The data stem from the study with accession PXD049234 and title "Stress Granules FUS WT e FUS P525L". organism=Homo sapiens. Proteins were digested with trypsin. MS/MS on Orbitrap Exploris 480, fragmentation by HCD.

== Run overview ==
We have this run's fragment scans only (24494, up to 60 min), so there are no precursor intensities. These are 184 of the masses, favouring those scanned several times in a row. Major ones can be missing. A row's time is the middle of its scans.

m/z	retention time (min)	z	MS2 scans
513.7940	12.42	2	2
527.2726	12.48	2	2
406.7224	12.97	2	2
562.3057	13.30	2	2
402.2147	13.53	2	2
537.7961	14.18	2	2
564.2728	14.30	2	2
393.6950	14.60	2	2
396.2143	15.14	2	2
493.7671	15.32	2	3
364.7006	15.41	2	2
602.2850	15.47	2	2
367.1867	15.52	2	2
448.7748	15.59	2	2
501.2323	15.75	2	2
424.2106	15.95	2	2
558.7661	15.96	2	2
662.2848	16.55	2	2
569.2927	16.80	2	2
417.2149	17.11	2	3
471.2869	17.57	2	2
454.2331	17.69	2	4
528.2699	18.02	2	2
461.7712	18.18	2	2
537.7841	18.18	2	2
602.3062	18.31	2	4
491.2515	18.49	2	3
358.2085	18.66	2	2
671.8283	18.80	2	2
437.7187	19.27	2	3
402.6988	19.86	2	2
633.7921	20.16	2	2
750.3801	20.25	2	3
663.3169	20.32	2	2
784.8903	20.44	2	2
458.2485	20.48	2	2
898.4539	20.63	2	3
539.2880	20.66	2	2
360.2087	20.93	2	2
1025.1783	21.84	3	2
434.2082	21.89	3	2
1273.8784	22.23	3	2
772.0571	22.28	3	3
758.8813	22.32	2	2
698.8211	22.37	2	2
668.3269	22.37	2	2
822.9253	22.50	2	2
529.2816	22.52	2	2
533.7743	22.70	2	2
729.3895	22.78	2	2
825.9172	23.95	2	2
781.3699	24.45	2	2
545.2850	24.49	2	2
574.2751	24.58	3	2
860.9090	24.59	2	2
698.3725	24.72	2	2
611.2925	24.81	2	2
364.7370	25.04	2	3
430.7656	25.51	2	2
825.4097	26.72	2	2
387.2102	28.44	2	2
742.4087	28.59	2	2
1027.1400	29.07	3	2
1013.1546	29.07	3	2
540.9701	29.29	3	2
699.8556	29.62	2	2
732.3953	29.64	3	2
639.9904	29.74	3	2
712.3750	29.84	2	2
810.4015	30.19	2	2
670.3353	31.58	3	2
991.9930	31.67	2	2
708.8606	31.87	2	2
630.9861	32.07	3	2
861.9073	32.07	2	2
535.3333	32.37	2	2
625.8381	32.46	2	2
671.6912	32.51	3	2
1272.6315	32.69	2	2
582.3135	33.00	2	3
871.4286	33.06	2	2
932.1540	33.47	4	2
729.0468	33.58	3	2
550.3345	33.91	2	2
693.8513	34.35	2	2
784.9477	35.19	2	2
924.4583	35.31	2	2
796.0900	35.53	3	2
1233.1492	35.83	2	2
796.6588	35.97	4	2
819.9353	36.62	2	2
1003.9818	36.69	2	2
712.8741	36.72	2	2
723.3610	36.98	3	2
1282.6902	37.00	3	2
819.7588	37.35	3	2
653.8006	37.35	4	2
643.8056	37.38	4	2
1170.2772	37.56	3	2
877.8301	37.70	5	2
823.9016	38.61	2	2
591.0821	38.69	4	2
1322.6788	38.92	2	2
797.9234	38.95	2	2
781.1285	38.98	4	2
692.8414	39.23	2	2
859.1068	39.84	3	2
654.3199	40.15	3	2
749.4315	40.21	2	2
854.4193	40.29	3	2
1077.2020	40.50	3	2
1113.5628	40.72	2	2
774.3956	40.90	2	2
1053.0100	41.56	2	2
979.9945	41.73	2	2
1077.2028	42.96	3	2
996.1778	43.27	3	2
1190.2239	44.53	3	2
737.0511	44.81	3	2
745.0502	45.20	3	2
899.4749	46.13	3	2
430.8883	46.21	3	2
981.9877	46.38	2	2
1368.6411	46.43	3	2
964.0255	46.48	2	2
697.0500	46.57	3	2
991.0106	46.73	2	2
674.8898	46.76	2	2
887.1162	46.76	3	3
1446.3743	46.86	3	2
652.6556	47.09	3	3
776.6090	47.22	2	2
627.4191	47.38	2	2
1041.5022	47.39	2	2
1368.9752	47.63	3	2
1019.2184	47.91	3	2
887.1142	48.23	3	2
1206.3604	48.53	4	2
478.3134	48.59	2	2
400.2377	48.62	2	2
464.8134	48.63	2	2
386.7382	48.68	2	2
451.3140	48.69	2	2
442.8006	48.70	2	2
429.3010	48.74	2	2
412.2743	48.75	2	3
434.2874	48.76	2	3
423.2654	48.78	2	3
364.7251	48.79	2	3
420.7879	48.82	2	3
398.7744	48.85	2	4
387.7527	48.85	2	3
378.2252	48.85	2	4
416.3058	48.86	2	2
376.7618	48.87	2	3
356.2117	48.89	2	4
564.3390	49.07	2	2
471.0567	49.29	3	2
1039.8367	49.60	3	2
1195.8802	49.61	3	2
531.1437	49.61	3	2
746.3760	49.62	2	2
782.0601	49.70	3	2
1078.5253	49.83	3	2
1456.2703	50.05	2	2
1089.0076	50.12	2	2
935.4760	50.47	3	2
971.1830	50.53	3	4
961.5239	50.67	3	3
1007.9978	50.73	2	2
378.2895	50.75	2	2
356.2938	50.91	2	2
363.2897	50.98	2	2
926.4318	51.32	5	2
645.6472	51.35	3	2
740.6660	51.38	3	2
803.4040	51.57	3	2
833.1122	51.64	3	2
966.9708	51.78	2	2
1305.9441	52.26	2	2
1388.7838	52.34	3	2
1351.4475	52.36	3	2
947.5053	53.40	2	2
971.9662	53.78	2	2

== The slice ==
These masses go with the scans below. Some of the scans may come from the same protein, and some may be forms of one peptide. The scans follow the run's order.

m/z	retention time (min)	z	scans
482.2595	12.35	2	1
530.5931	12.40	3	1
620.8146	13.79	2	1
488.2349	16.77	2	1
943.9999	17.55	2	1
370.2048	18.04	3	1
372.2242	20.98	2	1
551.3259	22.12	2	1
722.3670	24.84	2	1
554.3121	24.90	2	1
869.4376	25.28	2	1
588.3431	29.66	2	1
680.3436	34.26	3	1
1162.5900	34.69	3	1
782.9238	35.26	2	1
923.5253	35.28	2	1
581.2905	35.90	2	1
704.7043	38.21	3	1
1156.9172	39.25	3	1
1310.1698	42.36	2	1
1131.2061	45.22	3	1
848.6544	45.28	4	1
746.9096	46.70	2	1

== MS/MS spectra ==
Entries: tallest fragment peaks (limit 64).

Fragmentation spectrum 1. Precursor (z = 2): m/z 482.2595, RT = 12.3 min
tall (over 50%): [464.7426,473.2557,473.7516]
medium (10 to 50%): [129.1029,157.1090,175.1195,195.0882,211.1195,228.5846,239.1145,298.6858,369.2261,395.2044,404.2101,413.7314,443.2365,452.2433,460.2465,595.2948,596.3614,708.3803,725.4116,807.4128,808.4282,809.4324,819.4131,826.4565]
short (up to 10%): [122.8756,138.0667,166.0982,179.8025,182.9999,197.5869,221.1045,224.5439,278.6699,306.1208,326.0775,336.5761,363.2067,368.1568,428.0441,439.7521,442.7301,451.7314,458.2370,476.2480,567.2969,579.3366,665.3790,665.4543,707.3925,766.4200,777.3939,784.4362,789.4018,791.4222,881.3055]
Peak identities:
- 175.1195: y1
- 369.2261: y3
- 596.3614: y5
- 298.6858: y5²⁺
- 725.4116: y6
- 363.2067: y6²⁺
- 826.4565: y7
- 413.7314: y7²⁺
- 239.1145: b2
- 368.1568: b3
- 595.2948: b5
- 789.4018: b7
- 395.2044: b7²⁺
- 157.1090: y1-H2O
- 579.3366: y5-NH3
- 707.3925: y6-H2O
- 708.3803: y6-NH3
- 809.4324: y7-NH3
- 221.1045: b2-H2O
- 211.1195: a2
- 567.2969: a5
- 473.2557: precursor-H2O²⁺
- 473.7516: precursor-NH3²⁺
- 458.2370: internal-TEAR
First choice: HTEARPPR (confidence 99%)
Source protein: Coronin-7 (CORO7, P57737)

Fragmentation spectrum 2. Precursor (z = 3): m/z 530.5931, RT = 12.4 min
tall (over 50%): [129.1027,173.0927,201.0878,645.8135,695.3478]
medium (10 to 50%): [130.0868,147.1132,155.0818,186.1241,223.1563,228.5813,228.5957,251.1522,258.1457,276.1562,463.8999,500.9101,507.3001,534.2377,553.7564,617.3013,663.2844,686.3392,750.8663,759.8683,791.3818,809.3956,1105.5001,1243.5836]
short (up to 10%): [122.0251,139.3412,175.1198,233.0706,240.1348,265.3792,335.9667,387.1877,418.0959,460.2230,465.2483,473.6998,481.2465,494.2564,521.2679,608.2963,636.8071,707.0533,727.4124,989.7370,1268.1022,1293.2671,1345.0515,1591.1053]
Peak identities:
- 147.1132: y1
- 276.1562: y2
- 534.2377: y4
- 663.2844: y5
- 791.3818: y6
- 460.2230: y7²⁺
- 1105.5001: y9
- 617.3013: y10²⁺
- 645.8135: y11²⁺
- 695.3478: y12²⁺
- 463.8999: y12³⁺
- 759.8683: y13²⁺
- 201.0878: b2
- 129.1027: y1-H2O
- 130.0868: y1-NH3
- 258.1457: y2-H2O
- 387.1877: y3-H2O
- 608.2963: y10-H2O²⁺
- 636.8071: y11-H2O²⁺
- 686.3392: y12-H2O²⁺
- 750.8663: y13-H2O²⁺
- 173.0927: a2
- 186.1241: internal-GK
First choice: AEVGKGEQKEEEEK (confidence 99%)
Source protein: Neurofilament medium polypeptide (NEFM, P07197)

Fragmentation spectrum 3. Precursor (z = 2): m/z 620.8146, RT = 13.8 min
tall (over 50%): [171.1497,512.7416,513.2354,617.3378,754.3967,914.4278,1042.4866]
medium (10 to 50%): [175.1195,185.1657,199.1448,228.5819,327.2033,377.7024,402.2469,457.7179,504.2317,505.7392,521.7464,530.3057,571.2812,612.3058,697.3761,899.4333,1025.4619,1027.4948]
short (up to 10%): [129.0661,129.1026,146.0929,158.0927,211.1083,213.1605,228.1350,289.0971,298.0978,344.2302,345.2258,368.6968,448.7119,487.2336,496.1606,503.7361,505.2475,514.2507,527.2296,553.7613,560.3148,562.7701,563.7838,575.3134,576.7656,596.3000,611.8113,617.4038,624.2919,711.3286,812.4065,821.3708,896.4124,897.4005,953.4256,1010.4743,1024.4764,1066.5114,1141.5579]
Peak identities:
- 175.1195: y1
- 345.2258: y3
- 402.2469: y4
- 530.3057: y5
- 617.3378: y6
- 754.3967: y7
- 377.7024: y7²⁺
- 914.4278: y8
- 457.7179: y8²⁺
- 1042.4866: y9
- 521.7464: y9²⁺
- 1141.5579: y10
- 571.2812: y10²⁺
- 199.1448: b2
- 327.2033: b3
- 487.2336: b4
- 624.2919: b5
- 711.3286: b6
- 896.4124: b8
- 953.4256: b9
- 1066.5114: b10
- 158.0927: y1-NH3
- 368.6968: y7-H2O²⁺
- 897.4005: y8-NH3
- 1024.4764: y9-H2O
- 1025.4619: y9-NH3
- 512.7416: y9-H2O²⁺
- 513.2354: y9-NH3²⁺
- 562.7701: y10-NH3²⁺
- 821.3708: b7-H2O
- 171.1497: a2
- 596.3000: a5
- 611.8113: precursor-H2O²⁺
- 612.3058: precursor-NH3²⁺
- 228.1350: internal-VQ
- 289.0971: internal-QC(cam)
- 298.0978: internal-C(cam)H
First choice: VVQC(cam)HSQGGLR (confidence 99%)
Source protein: Exonuclease 3'-5' domain-containing protein 2 (EXD2, Q9NVH0)

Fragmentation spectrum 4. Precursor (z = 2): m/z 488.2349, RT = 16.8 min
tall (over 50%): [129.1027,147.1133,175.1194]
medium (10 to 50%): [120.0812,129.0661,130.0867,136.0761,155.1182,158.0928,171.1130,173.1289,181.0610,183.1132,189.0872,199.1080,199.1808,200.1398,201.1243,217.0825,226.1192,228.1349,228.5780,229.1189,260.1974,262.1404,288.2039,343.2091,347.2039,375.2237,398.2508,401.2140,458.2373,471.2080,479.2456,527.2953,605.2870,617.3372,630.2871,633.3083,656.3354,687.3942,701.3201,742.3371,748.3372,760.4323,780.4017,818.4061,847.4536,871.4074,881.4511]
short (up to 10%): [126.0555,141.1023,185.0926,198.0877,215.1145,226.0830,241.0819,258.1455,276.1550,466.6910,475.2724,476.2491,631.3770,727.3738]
Peak identities:
- 147.1133: y1
- 276.1550: y2
- 375.2237: y3
- 633.3083: y5
- 748.3372: y6
- 228.1349: b2
- 129.1027: y1-H2O
- 130.0867: y1-NH3
- 258.1455: y2-H2O
- 200.1398: a2
First choice: NLDEEVEK (confidence 95%)
Source protein: Centrosomal protein of 83 kDa (CEP83, Q9Y592)

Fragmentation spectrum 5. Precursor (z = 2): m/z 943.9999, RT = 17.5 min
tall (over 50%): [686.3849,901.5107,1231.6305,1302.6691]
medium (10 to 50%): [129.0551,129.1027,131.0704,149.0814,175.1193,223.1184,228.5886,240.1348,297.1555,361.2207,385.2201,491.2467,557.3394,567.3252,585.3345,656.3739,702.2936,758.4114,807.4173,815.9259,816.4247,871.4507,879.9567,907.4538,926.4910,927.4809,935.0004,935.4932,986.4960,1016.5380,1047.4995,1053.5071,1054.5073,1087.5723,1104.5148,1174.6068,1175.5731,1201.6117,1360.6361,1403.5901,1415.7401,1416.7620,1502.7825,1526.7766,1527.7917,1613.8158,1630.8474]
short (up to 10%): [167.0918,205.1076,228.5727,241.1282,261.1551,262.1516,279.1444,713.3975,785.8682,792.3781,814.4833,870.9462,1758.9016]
Peak identities:
- 175.1193: y1
- 262.1516: y2
- 361.2207: y3
- 686.3849: y6
- 814.4833: y7
- 901.5107: y8
- 1016.5380: y9
- 1087.5723: y10
- 1174.6068: y11
- 1231.6305: y12
- 1302.6691: y13
- 1415.7401: y14
- 1502.7825: y15
- 1630.8474: y16
- 815.9259: y16²⁺
- 1758.9016: y17
- 879.9567: y17²⁺
- 385.2201: b3
- 585.3345: b5
- 656.3739: b6
- 713.3975: b7
- 986.4960: b10
- 1201.6117: b12
- 1526.7766: b15
- 1613.8158: y16-NH3
- 807.4173: y16-NH3²⁺
- 870.9462: y17-H2O²⁺
- 240.1348: b2-NH3
- 567.3252: b5-H2O
- 557.3394: a5
- 935.0004: precursor-H2O²⁺
- 935.4932: precursor-NH3²⁺
- 816.4247: y16²⁺ iso1
- 871.4507: y17-H2O²⁺ iso1
- 1527.7917: b15 iso1
First choice: KQQSIAGSADSKPIDVSR (confidence 99%)
Source protein: Aminoacyl tRNA synthase complex-interacting multifunctional protein 1 (AIMP1, Q12904)

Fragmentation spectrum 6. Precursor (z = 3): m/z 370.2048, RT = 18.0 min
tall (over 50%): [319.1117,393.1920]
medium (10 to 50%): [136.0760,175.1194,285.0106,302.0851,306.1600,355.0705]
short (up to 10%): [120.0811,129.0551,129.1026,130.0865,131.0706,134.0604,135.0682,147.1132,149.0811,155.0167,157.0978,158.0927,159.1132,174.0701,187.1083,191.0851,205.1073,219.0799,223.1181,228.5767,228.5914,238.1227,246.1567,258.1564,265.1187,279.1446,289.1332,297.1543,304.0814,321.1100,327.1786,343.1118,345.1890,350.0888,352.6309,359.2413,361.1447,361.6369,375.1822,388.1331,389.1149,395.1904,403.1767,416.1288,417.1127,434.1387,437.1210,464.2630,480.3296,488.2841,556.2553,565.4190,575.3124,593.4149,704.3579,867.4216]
Peak identities:
- 175.1194: y1
- 246.1567: y2
- 359.2413: y3
- 488.2841: y4
- 575.3124: y5
- 704.3579: y6
- 867.4216: y7
- 158.0927: y1-NH3
- 136.0760: Imm-Y
First choice: IKYESEIAR (confidence 90%)
Source protein: Centrosomal protein of 83 kDa (CEP83, Q9Y592)

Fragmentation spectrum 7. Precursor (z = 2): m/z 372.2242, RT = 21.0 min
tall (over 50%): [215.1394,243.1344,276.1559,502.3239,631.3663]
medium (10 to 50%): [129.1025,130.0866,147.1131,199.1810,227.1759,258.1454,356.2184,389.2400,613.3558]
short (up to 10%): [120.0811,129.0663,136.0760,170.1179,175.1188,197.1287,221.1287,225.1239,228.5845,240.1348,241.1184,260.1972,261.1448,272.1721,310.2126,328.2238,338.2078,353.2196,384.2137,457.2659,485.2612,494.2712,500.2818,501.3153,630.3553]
Peak identities:
- 175.1188: y1
- 501.3153: y5
- 630.3553: y6
- 243.1344: b2
- 356.2184: b3
- 225.1239: b2-H2O
- 338.2078: b3-H2O
- 215.1394: a2
- 328.2238: a3
First choice: IELGGVR (confidence 90%)
Source protein: Dynein axonemal heavy chain 17 (DNAH17, Q9UFH2)

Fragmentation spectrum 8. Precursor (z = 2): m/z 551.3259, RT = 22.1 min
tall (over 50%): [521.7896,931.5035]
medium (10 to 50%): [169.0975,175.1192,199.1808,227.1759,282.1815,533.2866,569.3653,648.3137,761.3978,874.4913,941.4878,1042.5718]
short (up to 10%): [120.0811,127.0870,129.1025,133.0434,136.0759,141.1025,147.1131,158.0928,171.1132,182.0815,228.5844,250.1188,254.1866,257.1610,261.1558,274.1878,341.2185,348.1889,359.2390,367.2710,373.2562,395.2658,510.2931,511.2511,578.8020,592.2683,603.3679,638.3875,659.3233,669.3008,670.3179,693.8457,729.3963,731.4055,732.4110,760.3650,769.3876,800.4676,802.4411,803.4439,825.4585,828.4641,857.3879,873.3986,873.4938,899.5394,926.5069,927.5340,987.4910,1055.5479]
Peak identities:
- 175.1192: y1
- 274.1878: y2
- 533.2866: y4
- 648.3137: y5
- 761.3978: y6
- 569.3653: b5
- 828.4641: b7
- 927.5340: b8
- 158.0928: y1-NH3
- 257.1610: y2-NH3
- 800.4676: a7
- 899.5394: a8
- 133.0434: Imm-C(cam)
First choice: KLVIDVC(cam)VR (confidence 80%); alternatively KLVIDC(cam)VVR (confidence 15%)
Source protein: Putative short-chain dehydrogenase/reductase family 42E member 2 (SDR42E2, A6NKP2), if the peptide is right

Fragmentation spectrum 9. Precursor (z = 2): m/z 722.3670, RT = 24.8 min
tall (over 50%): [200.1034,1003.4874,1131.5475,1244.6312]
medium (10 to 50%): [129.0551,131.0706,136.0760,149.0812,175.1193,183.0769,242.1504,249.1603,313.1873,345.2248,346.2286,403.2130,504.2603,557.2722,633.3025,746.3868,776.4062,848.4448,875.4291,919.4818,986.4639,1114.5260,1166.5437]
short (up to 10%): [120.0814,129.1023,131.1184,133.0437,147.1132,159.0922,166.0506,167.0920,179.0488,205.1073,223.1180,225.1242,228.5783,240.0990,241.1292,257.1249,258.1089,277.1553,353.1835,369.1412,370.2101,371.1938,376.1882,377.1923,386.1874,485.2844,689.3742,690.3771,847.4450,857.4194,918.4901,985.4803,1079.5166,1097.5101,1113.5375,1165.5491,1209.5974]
Peak identities:
- 175.1193: y1
- 403.2130: y3
- 504.2603: y4
- 633.3025: y5
- 746.3868: y6
- 875.4291: y7
- 1003.4874: y8
- 1131.5475: y9
- 1244.6312: y10
- 200.1034: b2
- 313.1873: b3
- 386.1874: y3-NH3
- 857.4194: y7-H2O
- 985.4803: y8-H2O
- 986.4639: y8-NH3
- 1113.5375: y9-H2O
- 1114.5260: y9-NH3
- 557.2722: y9-H2O²⁺
- 183.0769: b2-NH3
- 240.0990: internal-QE-H2O
- 242.1504: internal-QI
- 257.1249: internal-QQ
- 258.1089: internal-QE
- 353.1835: internal-QEL-H2O
- 370.2101: internal-QIQ
- 371.1938: internal-QEL
First choice: AQIQQELETPMR (confidence 99%)
Source protein: Centrosomal protein of 83 kDa (CEP83, Q9Y592)

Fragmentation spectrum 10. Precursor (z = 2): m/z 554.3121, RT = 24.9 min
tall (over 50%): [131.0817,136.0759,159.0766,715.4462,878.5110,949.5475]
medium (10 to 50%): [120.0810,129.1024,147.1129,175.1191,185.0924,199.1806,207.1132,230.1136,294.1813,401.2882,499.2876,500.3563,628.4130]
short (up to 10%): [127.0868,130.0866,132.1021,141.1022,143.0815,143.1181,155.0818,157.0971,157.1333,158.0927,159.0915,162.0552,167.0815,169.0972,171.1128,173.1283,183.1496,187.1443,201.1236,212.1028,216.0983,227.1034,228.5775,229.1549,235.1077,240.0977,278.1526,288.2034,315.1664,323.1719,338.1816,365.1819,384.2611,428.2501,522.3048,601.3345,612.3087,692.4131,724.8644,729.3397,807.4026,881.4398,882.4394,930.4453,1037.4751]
Peak identities:
- 175.1191: y1
- 288.2034: y2
- 401.2882: y3
- 500.3563: y4
- 628.4130: y5
- 715.4462: y6
- 878.5110: y7
- 949.5475: y8
- 159.0766: b2
- 230.1136: b3
- 158.0927: y1-NH3
- 384.2611: y3-NH3
- 212.1028: b3-H2O
- 131.0817: a2
- 143.0815: internal-AA
- 207.1132: internal-AY-CO
- 216.0983: internal-SQ
- 235.1077: internal-AY
- 315.1664: internal-SQV
- 428.2501: internal-SQVL
- 136.0759: Imm-Y
First choice: SAAYSQVLLR (confidence 99%)
Source protein: HAUS augmin-like complex subunit 4 (HAUS4, Q9H6D7)

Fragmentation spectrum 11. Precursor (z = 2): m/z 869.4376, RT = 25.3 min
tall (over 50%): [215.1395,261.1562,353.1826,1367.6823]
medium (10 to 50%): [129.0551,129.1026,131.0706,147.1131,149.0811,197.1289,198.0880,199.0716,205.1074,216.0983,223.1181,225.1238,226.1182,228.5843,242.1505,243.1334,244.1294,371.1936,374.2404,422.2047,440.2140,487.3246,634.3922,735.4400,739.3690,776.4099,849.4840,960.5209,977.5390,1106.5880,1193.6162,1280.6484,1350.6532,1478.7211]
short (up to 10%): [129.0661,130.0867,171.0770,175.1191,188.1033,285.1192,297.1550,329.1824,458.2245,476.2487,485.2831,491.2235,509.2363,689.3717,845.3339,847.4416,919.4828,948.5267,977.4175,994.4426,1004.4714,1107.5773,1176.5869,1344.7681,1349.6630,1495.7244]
Peak identities:
- 147.1131: y1
- 261.1562: y2
- 374.2404: y3
- 487.3246: y4
- 634.3922: y5
- 735.4400: y6
- 849.4840: y7
- 977.5390: y8
- 1106.5880: y9
- 1193.6162: y10
- 1280.6484: y11
- 1367.6823: y12
- 243.1334: b2
- 371.1936: b3
- 458.2245: b4
- 129.1026: y1-H2O
- 130.0867: y1-NH3
- 244.1294: y2-NH3
- 960.5209: y8-NH3
- 1176.5869: y10-NH3
- 1349.6630: y12-H2O
- 1350.6532: y12-NH3
- 1478.7211: y13-NH3
- 739.3690: y13-H2O²⁺
- 225.1238: b2-H2O
- 353.1826: b3-H2O
- 440.2140: b4-H2O
- 215.1395: a2
- 188.1033: internal-QS-CO
- 198.0880: internal-QS-H2O
- 216.0983: internal-QS
- 242.1505: internal-LQ
- 329.1824: internal-LQS
- 476.2487: internal-NTFL
- 491.2235: internal-QNTF
First choice: ELQSSSEQNTFLINK (confidence 99%)
Source protein: Centrosomal protein of 83 kDa (CEP83, Q9Y592)

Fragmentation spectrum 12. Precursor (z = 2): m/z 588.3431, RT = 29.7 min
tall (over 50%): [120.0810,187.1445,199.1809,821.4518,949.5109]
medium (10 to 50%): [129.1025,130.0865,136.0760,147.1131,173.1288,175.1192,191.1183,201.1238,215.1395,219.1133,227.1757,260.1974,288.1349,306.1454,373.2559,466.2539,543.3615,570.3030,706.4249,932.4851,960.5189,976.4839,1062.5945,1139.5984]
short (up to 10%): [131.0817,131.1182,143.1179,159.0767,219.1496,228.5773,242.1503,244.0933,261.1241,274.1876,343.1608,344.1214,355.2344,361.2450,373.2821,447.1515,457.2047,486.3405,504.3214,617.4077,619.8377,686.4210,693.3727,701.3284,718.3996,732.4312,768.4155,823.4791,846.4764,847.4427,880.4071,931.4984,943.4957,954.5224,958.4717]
Peak identities:
- 175.1192: y1
- 274.1876: y2
- 373.2559: y3
- 486.3405: y4
- 543.3615: y5
- 706.4249: y6
- 821.4518: y7
- 949.5109: y8
- 1062.5945: y9
- 227.1757: b2
- 355.2344: b3
- 931.4984: y8-H2O
- 932.4851: y8-NH3
- 466.2539: y8-H2O²⁺
- 199.1809: a2
- 136.0760: Imm-Y
First choice: LLQDYGLVVR (confidence 99%)
Source protein: Exonuclease 3'-5' domain-containing protein 2 (EXD2, Q9NVH0)
Probable co-eluting peptide: TLNNDIMLIK, charge 2, m/z 587.83; its peaks: y1 147.1131, b2 215.1395, y2 260.1974, y3 373.2821, y4 504.3214, y5 617.4077, y6 732.4312, y7 846.4764, y8 960.5189

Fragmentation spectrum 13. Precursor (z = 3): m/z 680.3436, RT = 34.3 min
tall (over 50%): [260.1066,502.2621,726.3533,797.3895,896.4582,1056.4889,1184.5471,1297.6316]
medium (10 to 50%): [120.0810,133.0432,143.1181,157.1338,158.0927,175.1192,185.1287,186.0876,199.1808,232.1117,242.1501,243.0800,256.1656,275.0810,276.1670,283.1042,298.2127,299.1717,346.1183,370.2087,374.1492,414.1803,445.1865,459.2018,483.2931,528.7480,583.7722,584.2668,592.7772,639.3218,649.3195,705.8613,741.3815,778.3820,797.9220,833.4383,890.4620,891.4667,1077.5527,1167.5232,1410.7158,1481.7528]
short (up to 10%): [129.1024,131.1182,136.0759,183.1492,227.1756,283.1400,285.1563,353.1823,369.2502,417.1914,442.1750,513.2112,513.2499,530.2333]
Peak identities:
- 175.1192: y1
- 276.1670: y2
- 502.2621: y4
- 639.3218: y5
- 726.3533: y6
- 797.3895: y7
- 896.4582: y8
- 1056.4889: y9
- 528.7480: y9²⁺
- 1184.5471: y10
- 592.7772: y10²⁺
- 1297.6316: y11
- 649.3195: y11²⁺
- 1410.7158: y12
- 705.8613: y12²⁺
- 1481.7528: y13
- 741.3815: y13²⁺
- 797.9220: y14²⁺
- 833.4383: y15²⁺
- 890.4620: y16²⁺
- 260.1066: b2
- 374.1492: b3
- 445.1865: b4
- 158.0927: y1-NH3
- 1167.5232: y10-NH3
- 583.7722: y10-H2O²⁺
- 584.2668: y10-NH3²⁺
- 232.1117: a2
- 417.1914: a4
- 157.1338: internal-AL-CO
- 185.1287: internal-AL
- 186.0876: internal-NA
- 199.1808: internal-LL-CO
- 227.1756: internal-LL
- 242.1501: internal-LQ
- 256.1656: internal-ALA
- 275.0810: internal-C(cam)N
- 298.2127: internal-LAL
- 299.1717: internal-NAL
- 346.1183: internal-C(cam)NA
- 369.2502: internal-ALAL
- 370.2087: internal-NALA
- 459.2018: internal-C(cam)NAL
- 133.0432: Imm-C(cam)
First choice: VC(cam)NALALLQC(cam)VASHPETR (confidence 99%)
Source protein: CCR4-NOT transcription complex subunit 9 (CNOT9, Q92600)

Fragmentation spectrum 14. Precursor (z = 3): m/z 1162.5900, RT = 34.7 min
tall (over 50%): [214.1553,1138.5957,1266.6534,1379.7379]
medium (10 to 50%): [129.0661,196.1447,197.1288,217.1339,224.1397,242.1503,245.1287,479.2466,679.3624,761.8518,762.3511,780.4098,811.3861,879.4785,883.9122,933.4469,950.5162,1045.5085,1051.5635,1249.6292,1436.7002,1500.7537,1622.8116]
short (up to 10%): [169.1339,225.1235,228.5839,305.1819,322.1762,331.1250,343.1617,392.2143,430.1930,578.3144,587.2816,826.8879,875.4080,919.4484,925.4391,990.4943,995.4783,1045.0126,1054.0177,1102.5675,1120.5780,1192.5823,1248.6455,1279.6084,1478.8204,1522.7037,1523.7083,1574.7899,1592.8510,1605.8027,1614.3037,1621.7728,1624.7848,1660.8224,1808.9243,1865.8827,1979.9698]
Peak identities:
- 305.1819: y3
- 392.2143: y4
- 479.2466: y5
- 578.3144: y6
- 679.3624: y7
- 780.4098: y8
- 879.4785: y9
- 950.5162: y10
- 1051.5635: y11
- 1138.5957: y12
- 1266.6534: y13
- 1379.7379: y14
- 1592.8510: y16
- 1808.9243: y18
- 1500.7537: y30²⁺
- 1622.8116: y32²⁺
- 242.1503: b2
- 1054.0177: b20²⁺
- 1248.6455: y13-H2O
- 1249.6292: y13-NH3
- 1614.3037: y32-NH3²⁺
- 224.1397: b2-H2O
- 225.1235: b2-NH3
- 322.1762: b3-NH3
- 1660.8224: b16-NH3
- 995.4783: b19-H2O²⁺
- 1045.0126: b20-H2O²⁺
- 1045.5085: b20-NH3²⁺
- 214.1553: a2
- 217.1339: internal-PF-CO
- 245.1287: internal-PF
- 331.1250: internal-SEN
- 343.1617: internal-ENV
- 430.1930: internal-VSEN
- 587.2816: internal-PFPSGT
First choice: QIPFPSGTPLHANSMVSENVIQSTAVTTVSSGTK (confidence 99%)
Source protein: Aminoacyl tRNA synthase complex-interacting multifunctional protein 1 (AIMP1, Q12904)

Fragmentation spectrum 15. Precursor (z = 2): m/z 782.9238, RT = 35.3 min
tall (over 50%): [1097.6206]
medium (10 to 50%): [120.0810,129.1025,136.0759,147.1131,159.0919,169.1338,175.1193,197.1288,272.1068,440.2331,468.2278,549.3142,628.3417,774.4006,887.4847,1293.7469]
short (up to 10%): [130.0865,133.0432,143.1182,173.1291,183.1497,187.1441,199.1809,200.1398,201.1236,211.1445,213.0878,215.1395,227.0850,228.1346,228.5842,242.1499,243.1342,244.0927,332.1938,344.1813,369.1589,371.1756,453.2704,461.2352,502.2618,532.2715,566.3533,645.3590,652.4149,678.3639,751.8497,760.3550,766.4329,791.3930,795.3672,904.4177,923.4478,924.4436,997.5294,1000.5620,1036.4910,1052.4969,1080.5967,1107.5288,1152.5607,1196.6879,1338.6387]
Peak identities:
- 147.1131: y1
- 332.1938: y3
- 461.2352: y4
- 532.2715: y5
- 645.3590: y6
- 774.4006: y7
- 887.4847: y8
- 1000.5620: y9
- 1097.6206: y10
- 549.3142: y10²⁺
- 1196.6879: y11
- 1293.7469: y12
- 272.1068: b2
- 369.1589: b3
- 468.2278: b4
- 678.3639: b6
- 129.1025: y1-H2O
- 130.0865: y1-NH3
- 1080.5967: y10-NH3
- 440.2331: a4
- 169.1338: internal-PV-CO
- 183.1497: internal-PL-CO
- 197.1288: internal-PV
- 211.1445: internal-PL
- 215.1395: internal-LE-CO
- 243.1342: internal-LE
- 453.2704: internal-PLLE
- 566.3533: internal-PLLEL
First choice: C(pyrocam)KPVPLLELAEGQK (confidence 75%)
Source protein: Protein NEDD1 (NEDD1, Q8NHV4), if the peptide is right

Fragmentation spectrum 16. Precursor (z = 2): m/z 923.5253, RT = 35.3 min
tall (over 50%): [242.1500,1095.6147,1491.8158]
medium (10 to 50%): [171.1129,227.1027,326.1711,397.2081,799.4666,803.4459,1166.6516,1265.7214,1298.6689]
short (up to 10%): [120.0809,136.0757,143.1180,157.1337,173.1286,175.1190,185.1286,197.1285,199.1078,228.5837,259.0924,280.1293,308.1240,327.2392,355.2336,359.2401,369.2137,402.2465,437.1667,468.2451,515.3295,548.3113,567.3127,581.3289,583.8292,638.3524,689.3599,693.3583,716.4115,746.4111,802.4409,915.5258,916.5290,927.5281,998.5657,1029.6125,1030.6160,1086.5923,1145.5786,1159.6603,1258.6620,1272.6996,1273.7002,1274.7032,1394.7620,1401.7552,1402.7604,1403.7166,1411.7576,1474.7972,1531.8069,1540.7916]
Peak identities:
- 175.1190: y1
- 359.2401: y3
- 799.4666: y7
- 927.5281: y8
- 998.5657: y9
- 1095.6147: y10
- 548.3113: y10²⁺
- 1166.6516: y11
- 583.8292: y11²⁺
- 1265.7214: y12
- 1394.7620: y13
- 1491.8158: y14
- 746.4111: y14²⁺
- 171.1129: b2
- 242.1500: b3
- 355.2336: b4
- 581.3289: b6
- 1474.7972: y14-NH3
- 143.1180: a2
- 327.2392: a4
- 157.1337: internal-AL-CO
- 185.1286: internal-AL
- 199.1078: internal-PE-CO
- 227.1027: internal-PE
- 326.1711: internal-PEV
- 397.2081: internal-PEVA
First choice: AVALPEVAPAQPLTEALR (confidence 99%)
Source protein: Integrator complex assembly factor BRAT1 (BRAT1, Q6PJG6)

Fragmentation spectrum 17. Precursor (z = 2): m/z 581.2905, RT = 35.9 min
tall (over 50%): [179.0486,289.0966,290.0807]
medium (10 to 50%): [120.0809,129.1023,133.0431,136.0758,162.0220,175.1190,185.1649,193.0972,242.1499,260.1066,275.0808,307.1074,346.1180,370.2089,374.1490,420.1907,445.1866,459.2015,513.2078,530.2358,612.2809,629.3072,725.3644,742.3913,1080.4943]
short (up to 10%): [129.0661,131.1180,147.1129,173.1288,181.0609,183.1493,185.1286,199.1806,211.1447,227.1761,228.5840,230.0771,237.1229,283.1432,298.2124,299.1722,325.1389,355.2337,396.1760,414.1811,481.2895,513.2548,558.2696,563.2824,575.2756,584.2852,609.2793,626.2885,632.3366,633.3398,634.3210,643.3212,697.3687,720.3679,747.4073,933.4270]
Compared with scan 13, the neutral mass is about 877.44 Da lighter. The peaks in common include scan 13's b2, b3 and b4. Moved by the same mass: that scan's y9 to 179.0486 (y1 here), y10 to 307.1074 (y2 here), y11 to 420.1907 (y3 here).
Peak identities:
- 179.0486: y1
- 307.1074: y2
- 420.1907: y3
- 260.1066: b2
- 374.1490: b3
- 445.1866: b4
- 558.2696: b5
- 629.3072: b6
- 742.3913: b7
- 289.0966: y2-H2O
- 290.0807: y2-NH3
- 612.2809: b6-NH3
- 725.3644: b7-NH3
- 298.2124: internal-LAL
- 299.1722: internal-NAL
- 346.1180: internal-C(cam)NA
- 355.2337: internal-LLQ
- 370.2089: internal-NALA
- 459.2015: internal-C(cam)NAL
- 133.0431: Imm-C(cam)
First choice: VC(cam)NALALLQC(cam) (confidence 99%)
Source protein: CCR4-NOT transcription complex subunit 9 (CNOT9, Q92600)

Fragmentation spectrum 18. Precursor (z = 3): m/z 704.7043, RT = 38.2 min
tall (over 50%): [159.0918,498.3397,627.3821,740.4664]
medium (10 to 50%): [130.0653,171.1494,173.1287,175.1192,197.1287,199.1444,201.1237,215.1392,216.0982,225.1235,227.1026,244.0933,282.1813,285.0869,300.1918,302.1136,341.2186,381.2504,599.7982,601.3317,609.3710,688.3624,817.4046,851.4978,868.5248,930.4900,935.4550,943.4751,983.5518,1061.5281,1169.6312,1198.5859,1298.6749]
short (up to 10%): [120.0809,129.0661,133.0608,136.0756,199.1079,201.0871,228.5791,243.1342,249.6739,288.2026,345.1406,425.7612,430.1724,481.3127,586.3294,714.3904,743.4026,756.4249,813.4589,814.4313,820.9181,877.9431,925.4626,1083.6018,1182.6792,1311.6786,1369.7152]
Peak identities:
- 175.1192: y1
- 288.2026: y2
- 498.3397: y4
- 249.6739: y4²⁺
- 627.3821: y5
- 740.4664: y6
- 868.5248: y7
- 983.5518: y8
- 1169.6312: y9
- 1298.6749: y10
- 1369.7152: y11
- 199.1444: b2
- 300.1918: b3
- 814.4313: b8
- 943.4751: b9
- 481.3127: y4-NH3
- 609.3710: y5-H2O
- 851.4978: y7-NH3
- 425.7612: y7-H2O²⁺
- 282.1813: b3-H2O
- 381.2504: b4-H2O
- 925.4626: b9-H2O
- 171.1494: a2
- 173.1287: internal-VT-CO
- 199.1079: internal-EP-CO
- 201.0871: internal-EA
- 201.1237: internal-VT
- 215.1392: internal-IE-CO
- 216.0982: internal-SQ
- 225.1235: internal-IE-H2O
- 227.1026: internal-EP
- 243.1342: internal-IE
- 244.0933: internal-DQ
- 302.1136: internal-WD
- 345.1406: internal-SQE
- 430.1724: internal-WDQ
- 159.0918: Imm-W
First choice: VVTVSQEAEWDQIEPLLR (confidence 99%)
Source protein: Exonuclease 3'-5' domain-containing protein 2 (EXD2, Q9NVH0)

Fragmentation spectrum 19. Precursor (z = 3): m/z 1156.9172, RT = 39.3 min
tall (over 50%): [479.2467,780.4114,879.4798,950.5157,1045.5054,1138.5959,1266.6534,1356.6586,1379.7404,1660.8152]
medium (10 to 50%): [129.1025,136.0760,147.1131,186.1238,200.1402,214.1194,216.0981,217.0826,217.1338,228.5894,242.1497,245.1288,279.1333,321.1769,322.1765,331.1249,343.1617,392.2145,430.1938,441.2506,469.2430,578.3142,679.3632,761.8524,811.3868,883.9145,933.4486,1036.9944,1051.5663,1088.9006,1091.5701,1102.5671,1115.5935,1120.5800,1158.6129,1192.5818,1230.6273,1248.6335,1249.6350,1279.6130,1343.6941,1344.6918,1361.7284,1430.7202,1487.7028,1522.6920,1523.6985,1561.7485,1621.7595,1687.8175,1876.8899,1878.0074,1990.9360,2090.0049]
Compared with scan 14, the neutral mass is about 17.02 Da lighter. The peaks in common include scan 14's y7, y8, y9, y10, y11, y12, y13 and y14. Shifted by that mass, divided by the ion's charge: scan 14's b20²⁺ to 1045.5054.
Peak identities:
- 147.1131: y1
- 392.2145: y4
- 479.2467: y5
- 578.3142: y6
- 679.3632: y7
- 780.4114: y8
- 879.4798: y9
- 950.5157: y10
- 1051.5663: y11
- 1138.5959: y12
- 1266.6534: y13
- 1379.7404: y14
- 322.1765: b3
- 469.2430: b4
- 1430.7202: b14
- 1561.7485: b15
- 1660.8152: b16
- 1876.8899: b18
- 1990.9360: b19
- 2090.0049: b20
- 1045.5054: b20²⁺
- 129.1025: y1-H2O
- 1120.5800: y12-H2O
- 1248.6335: y13-H2O
- 1249.6350: y13-NH3
- 1361.7284: y14-H2O
- 1036.9944: b20-NH3²⁺
- 441.2506: a4
- 186.1238: internal-NV-CO
- 214.1194: internal-NV
- 216.0981: internal-QS
- 217.0826: internal-SE
- 217.1338: internal-PF-CO
- 242.1497: internal-IQ
- 245.1288: internal-PF
- 331.1249: internal-SEN
- 343.1617: internal-ENV
- 430.1938: internal-VSEN
First choice: (pyro)-QIPFPSGTPLHANSMVSENVIQSTAVTTVSSGTK (confidence 99%)
Source protein: Aminoacyl tRNA synthase complex-interacting multifunctional protein 1 (AIMP1, Q12904)

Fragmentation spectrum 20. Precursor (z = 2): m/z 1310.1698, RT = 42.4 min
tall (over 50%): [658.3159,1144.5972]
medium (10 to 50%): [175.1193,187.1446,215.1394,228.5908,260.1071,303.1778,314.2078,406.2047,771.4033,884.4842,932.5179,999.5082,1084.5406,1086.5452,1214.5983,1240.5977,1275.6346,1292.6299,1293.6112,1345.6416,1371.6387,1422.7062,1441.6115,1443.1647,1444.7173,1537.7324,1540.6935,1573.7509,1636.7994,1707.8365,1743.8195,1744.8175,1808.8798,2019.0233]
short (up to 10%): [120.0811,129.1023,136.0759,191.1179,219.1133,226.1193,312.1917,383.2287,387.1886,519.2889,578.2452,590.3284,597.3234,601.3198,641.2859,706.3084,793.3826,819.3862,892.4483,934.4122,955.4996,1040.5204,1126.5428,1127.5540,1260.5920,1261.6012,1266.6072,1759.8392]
Peak identities:
- 175.1193: y1
- 406.2047: y4
- 519.2889: y5
- 590.3284: y6
- 932.5179: y10
- 1144.5972: y12
- 1275.6346: y13
- 1422.7062: y14
- 1537.7324: y15
- 1636.7994: y16
- 1707.8365: y17
- 1808.8798: y18
- 2019.0233: y20
- 215.1394: b2
- 314.2078: b3
- 601.3198: b6
- 187.1446: a2
- 312.1917: internal-TPL
- 383.2287: internal-PLTA
- 387.1886: internal-VADT
- 597.3234: internal-PLTAVD
- 120.0811: Imm-F
First choice: TLVADTPLTAVDFMPDGATLAIGSSR (confidence 99%)
Source protein: Protein NEDD1 (NEDD1, Q8NHV4)

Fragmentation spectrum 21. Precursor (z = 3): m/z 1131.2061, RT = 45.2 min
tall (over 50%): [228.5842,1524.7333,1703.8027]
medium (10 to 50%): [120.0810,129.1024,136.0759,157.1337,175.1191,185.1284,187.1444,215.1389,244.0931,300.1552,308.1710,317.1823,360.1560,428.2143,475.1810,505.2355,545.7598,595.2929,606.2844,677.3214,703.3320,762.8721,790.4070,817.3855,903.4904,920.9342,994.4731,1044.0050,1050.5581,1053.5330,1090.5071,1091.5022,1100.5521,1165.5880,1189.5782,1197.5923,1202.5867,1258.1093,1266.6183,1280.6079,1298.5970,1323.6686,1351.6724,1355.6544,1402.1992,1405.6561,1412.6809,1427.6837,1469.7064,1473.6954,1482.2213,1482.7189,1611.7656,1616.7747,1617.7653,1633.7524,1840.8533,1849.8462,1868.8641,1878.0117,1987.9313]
Peak identities:
- 175.1191: y1
- 505.2355: y5
- 606.2844: y6
- 677.3214: y7
- 790.4070: y8
- 903.4904: y9
- 1050.5581: y10
- 1165.5880: y11
- 1280.6079: y12
- 1427.6837: y13
- 1524.7333: y14
- 762.8721: y14²⁺
- 1611.7656: y15
- 308.1710: b3
- 1090.5071: b10
- 545.7598: b10²⁺
- 1189.5782: b11
- 595.2929: b11²⁺
- 1405.6561: b13
- 703.3320: b13²⁺
- 1633.7524: b15
- 817.3855: b15²⁺
- 1849.8462: b17-H2O
- 360.1560: internal-PFD
- 475.1810: internal-PFDD
- 120.0810: Imm-F
First choice: VAHLGC(cam)HSDLVTDLDFSPFDDFLLATGSADR (confidence 99%)
Source protein: Coronin-7 (CORO7, P57737)

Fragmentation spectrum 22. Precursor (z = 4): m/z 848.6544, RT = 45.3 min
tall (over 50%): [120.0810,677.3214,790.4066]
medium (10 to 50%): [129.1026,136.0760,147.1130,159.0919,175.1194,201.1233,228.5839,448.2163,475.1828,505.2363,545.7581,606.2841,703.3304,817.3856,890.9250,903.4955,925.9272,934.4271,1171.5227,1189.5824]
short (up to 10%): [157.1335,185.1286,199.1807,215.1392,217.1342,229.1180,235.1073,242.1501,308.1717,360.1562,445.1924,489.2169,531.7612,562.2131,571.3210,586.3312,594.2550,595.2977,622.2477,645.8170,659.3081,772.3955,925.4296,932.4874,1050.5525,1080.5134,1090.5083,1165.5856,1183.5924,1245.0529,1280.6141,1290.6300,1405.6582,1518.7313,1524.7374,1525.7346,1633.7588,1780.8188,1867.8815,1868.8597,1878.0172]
The same neutral mass as scan 21, in a different charge state and at about the same time. Recurring here: scan 21's y6, y7, y8, y9, y10, y11, y12 and y14.
Peak identities:
- 175.1194: y1
- 448.2163: y4
- 505.2363: y5
- 606.2841: y6
- 677.3214: y7
- 790.4066: y8
- 903.4955: y9
- 1050.5525: y10
- 1165.5856: y11
- 1280.6141: y12
- 1524.7374: y14
- 308.1717: b3
- 489.2169: b9²⁺
- 1090.5083: b10
- 545.7581: b10²⁺
- 1189.5824: b11
- 595.2977: b11²⁺
- 1290.6300: b12
- 645.8170: b12²⁺
- 1405.6582: b13
- 703.3304: b13²⁺
- 1518.7313: b14
- 1633.7588: b15
- 817.3856: b15²⁺
- 1780.8188: b16
- 890.9250: b16²⁺
- 1867.8815: b17
- 934.4271: b17²⁺
- 1171.5227: b21²⁺
- 1245.0529: b22²⁺
- 659.3081: y7-H2O
- 772.3955: y8-H2O
- 925.4296: b17-H2O²⁺
- 157.1335: internal-LA-CO
- 185.1286: internal-LA
- 201.1233: internal-VT
- 229.1180: internal-DL
- 235.1073: internal-FS
- 360.1562: internal-PFD
- 445.1924: internal-TDLD
- 475.1828: internal-PFDD
- 622.2477: internal-PFDDF
- 120.0810: Imm-F
- 925.9272: b17-H2O²⁺ iso1
- 1525.7346: y14 iso1
First choice: VAHLGC(cam)HSDLVTDLDFSPFDDFLLATGSADR (confidence 99%)
Source protein: Coronin-7 (CORO7, P57737)

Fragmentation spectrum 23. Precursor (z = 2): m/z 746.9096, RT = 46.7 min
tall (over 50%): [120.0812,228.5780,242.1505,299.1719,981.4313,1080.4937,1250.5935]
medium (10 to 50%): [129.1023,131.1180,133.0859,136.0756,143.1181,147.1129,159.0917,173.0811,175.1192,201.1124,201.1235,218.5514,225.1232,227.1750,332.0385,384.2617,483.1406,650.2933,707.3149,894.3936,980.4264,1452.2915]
Peak identities: nothing assigned
First choice: no peptide assigned

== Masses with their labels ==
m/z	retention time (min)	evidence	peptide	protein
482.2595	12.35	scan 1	HTEARPPR	CORO7
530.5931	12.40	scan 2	AEVGKGEQKEEEEK	NEFM
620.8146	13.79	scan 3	VVQC(cam)HSQGGLR	EXD2
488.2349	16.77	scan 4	NLDEEVEK	CEP83
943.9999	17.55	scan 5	KQQSIAGSADSKPIDVSR	AIMP1
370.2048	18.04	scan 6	IKYESEIAR	CEP83
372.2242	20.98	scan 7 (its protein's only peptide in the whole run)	IELGGVR	DNAH17 (rests on one peptide)
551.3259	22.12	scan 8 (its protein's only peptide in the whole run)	KLVIDVC(cam)VR (uncertain)	SDR42E2, if the peptide is right (rests on one peptide)
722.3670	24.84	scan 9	AQIQQELETPMR	CEP83
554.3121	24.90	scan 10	SAAYSQVLLR	HAUS4
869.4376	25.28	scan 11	ELQSSSEQNTFLINK	CEP83
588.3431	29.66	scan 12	LLQDYGLVVR	EXD2
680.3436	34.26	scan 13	VC(cam)NALALLQC(cam)VASHPETR	CNOT9
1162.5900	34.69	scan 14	QIPFPSGTPLHANSMVSENVIQSTAVTTVSSGTK	AIMP1
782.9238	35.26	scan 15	C(pyrocam)KPVPLLELAEGQK (uncertain)	NEDD1, if the peptide is right
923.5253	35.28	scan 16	AVALPEVAPAQPLTEALR	BRAT1
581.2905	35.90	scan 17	VC(cam)NALALLQC(cam)	CNOT9
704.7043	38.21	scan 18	VVTVSQEAEWDQIEPLLR	EXD2
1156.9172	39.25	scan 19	(pyro)-QIPFPSGTPLHANSMVSENVIQSTAVTTVSSGTK	AIMP1
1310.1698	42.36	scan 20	TLVADTPLTAVDFMPDGATLAIGSSR	NEDD1
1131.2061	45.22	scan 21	VAHLGC(cam)HSDLVTDLDFSPFDDFLLATGSADR	CORO7
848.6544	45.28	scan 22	VAHLGC(cam)HSDLVTDLDFSPFDDFLLATGSADR	CORO7
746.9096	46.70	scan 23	no label	-

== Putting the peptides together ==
- Scans 1, 21 and 22: 2 peptides of Coronin-7 (CORO7, P57737). These scans cover residues 11-18 and 70-100 of its 925 residues.
- Scans 3, 12 and 18: 3 peptides of Exonuclease 3'-5' domain-containing protein 2 (EXD2, Q9NVH0). These scans cover residues 79-96, 175-184 and 563-573 of its 621 residues.
- Scans 4, 6, 9 and 11: 4 peptides of Centrosomal protein of 83 kDa (CEP83, Q9Y592). These scans cover residues 120-131, 136-143, 178-186 and 283-297 of its 701 residues.
- Scans 5, 14 and 19: 2 peptides of Aminoacyl tRNA synthase complex-interacting multifunctional protein 1 (AIMP1, Q12904). These scans cover residues 77-110 and 137-154 of its 312 residues.
- Scans 13 and 17: 2 peptides of CCR4-NOT transcription complex subunit 9 (CNOT9, Q92600). These scans cover residues 90-107 of its 299 residues.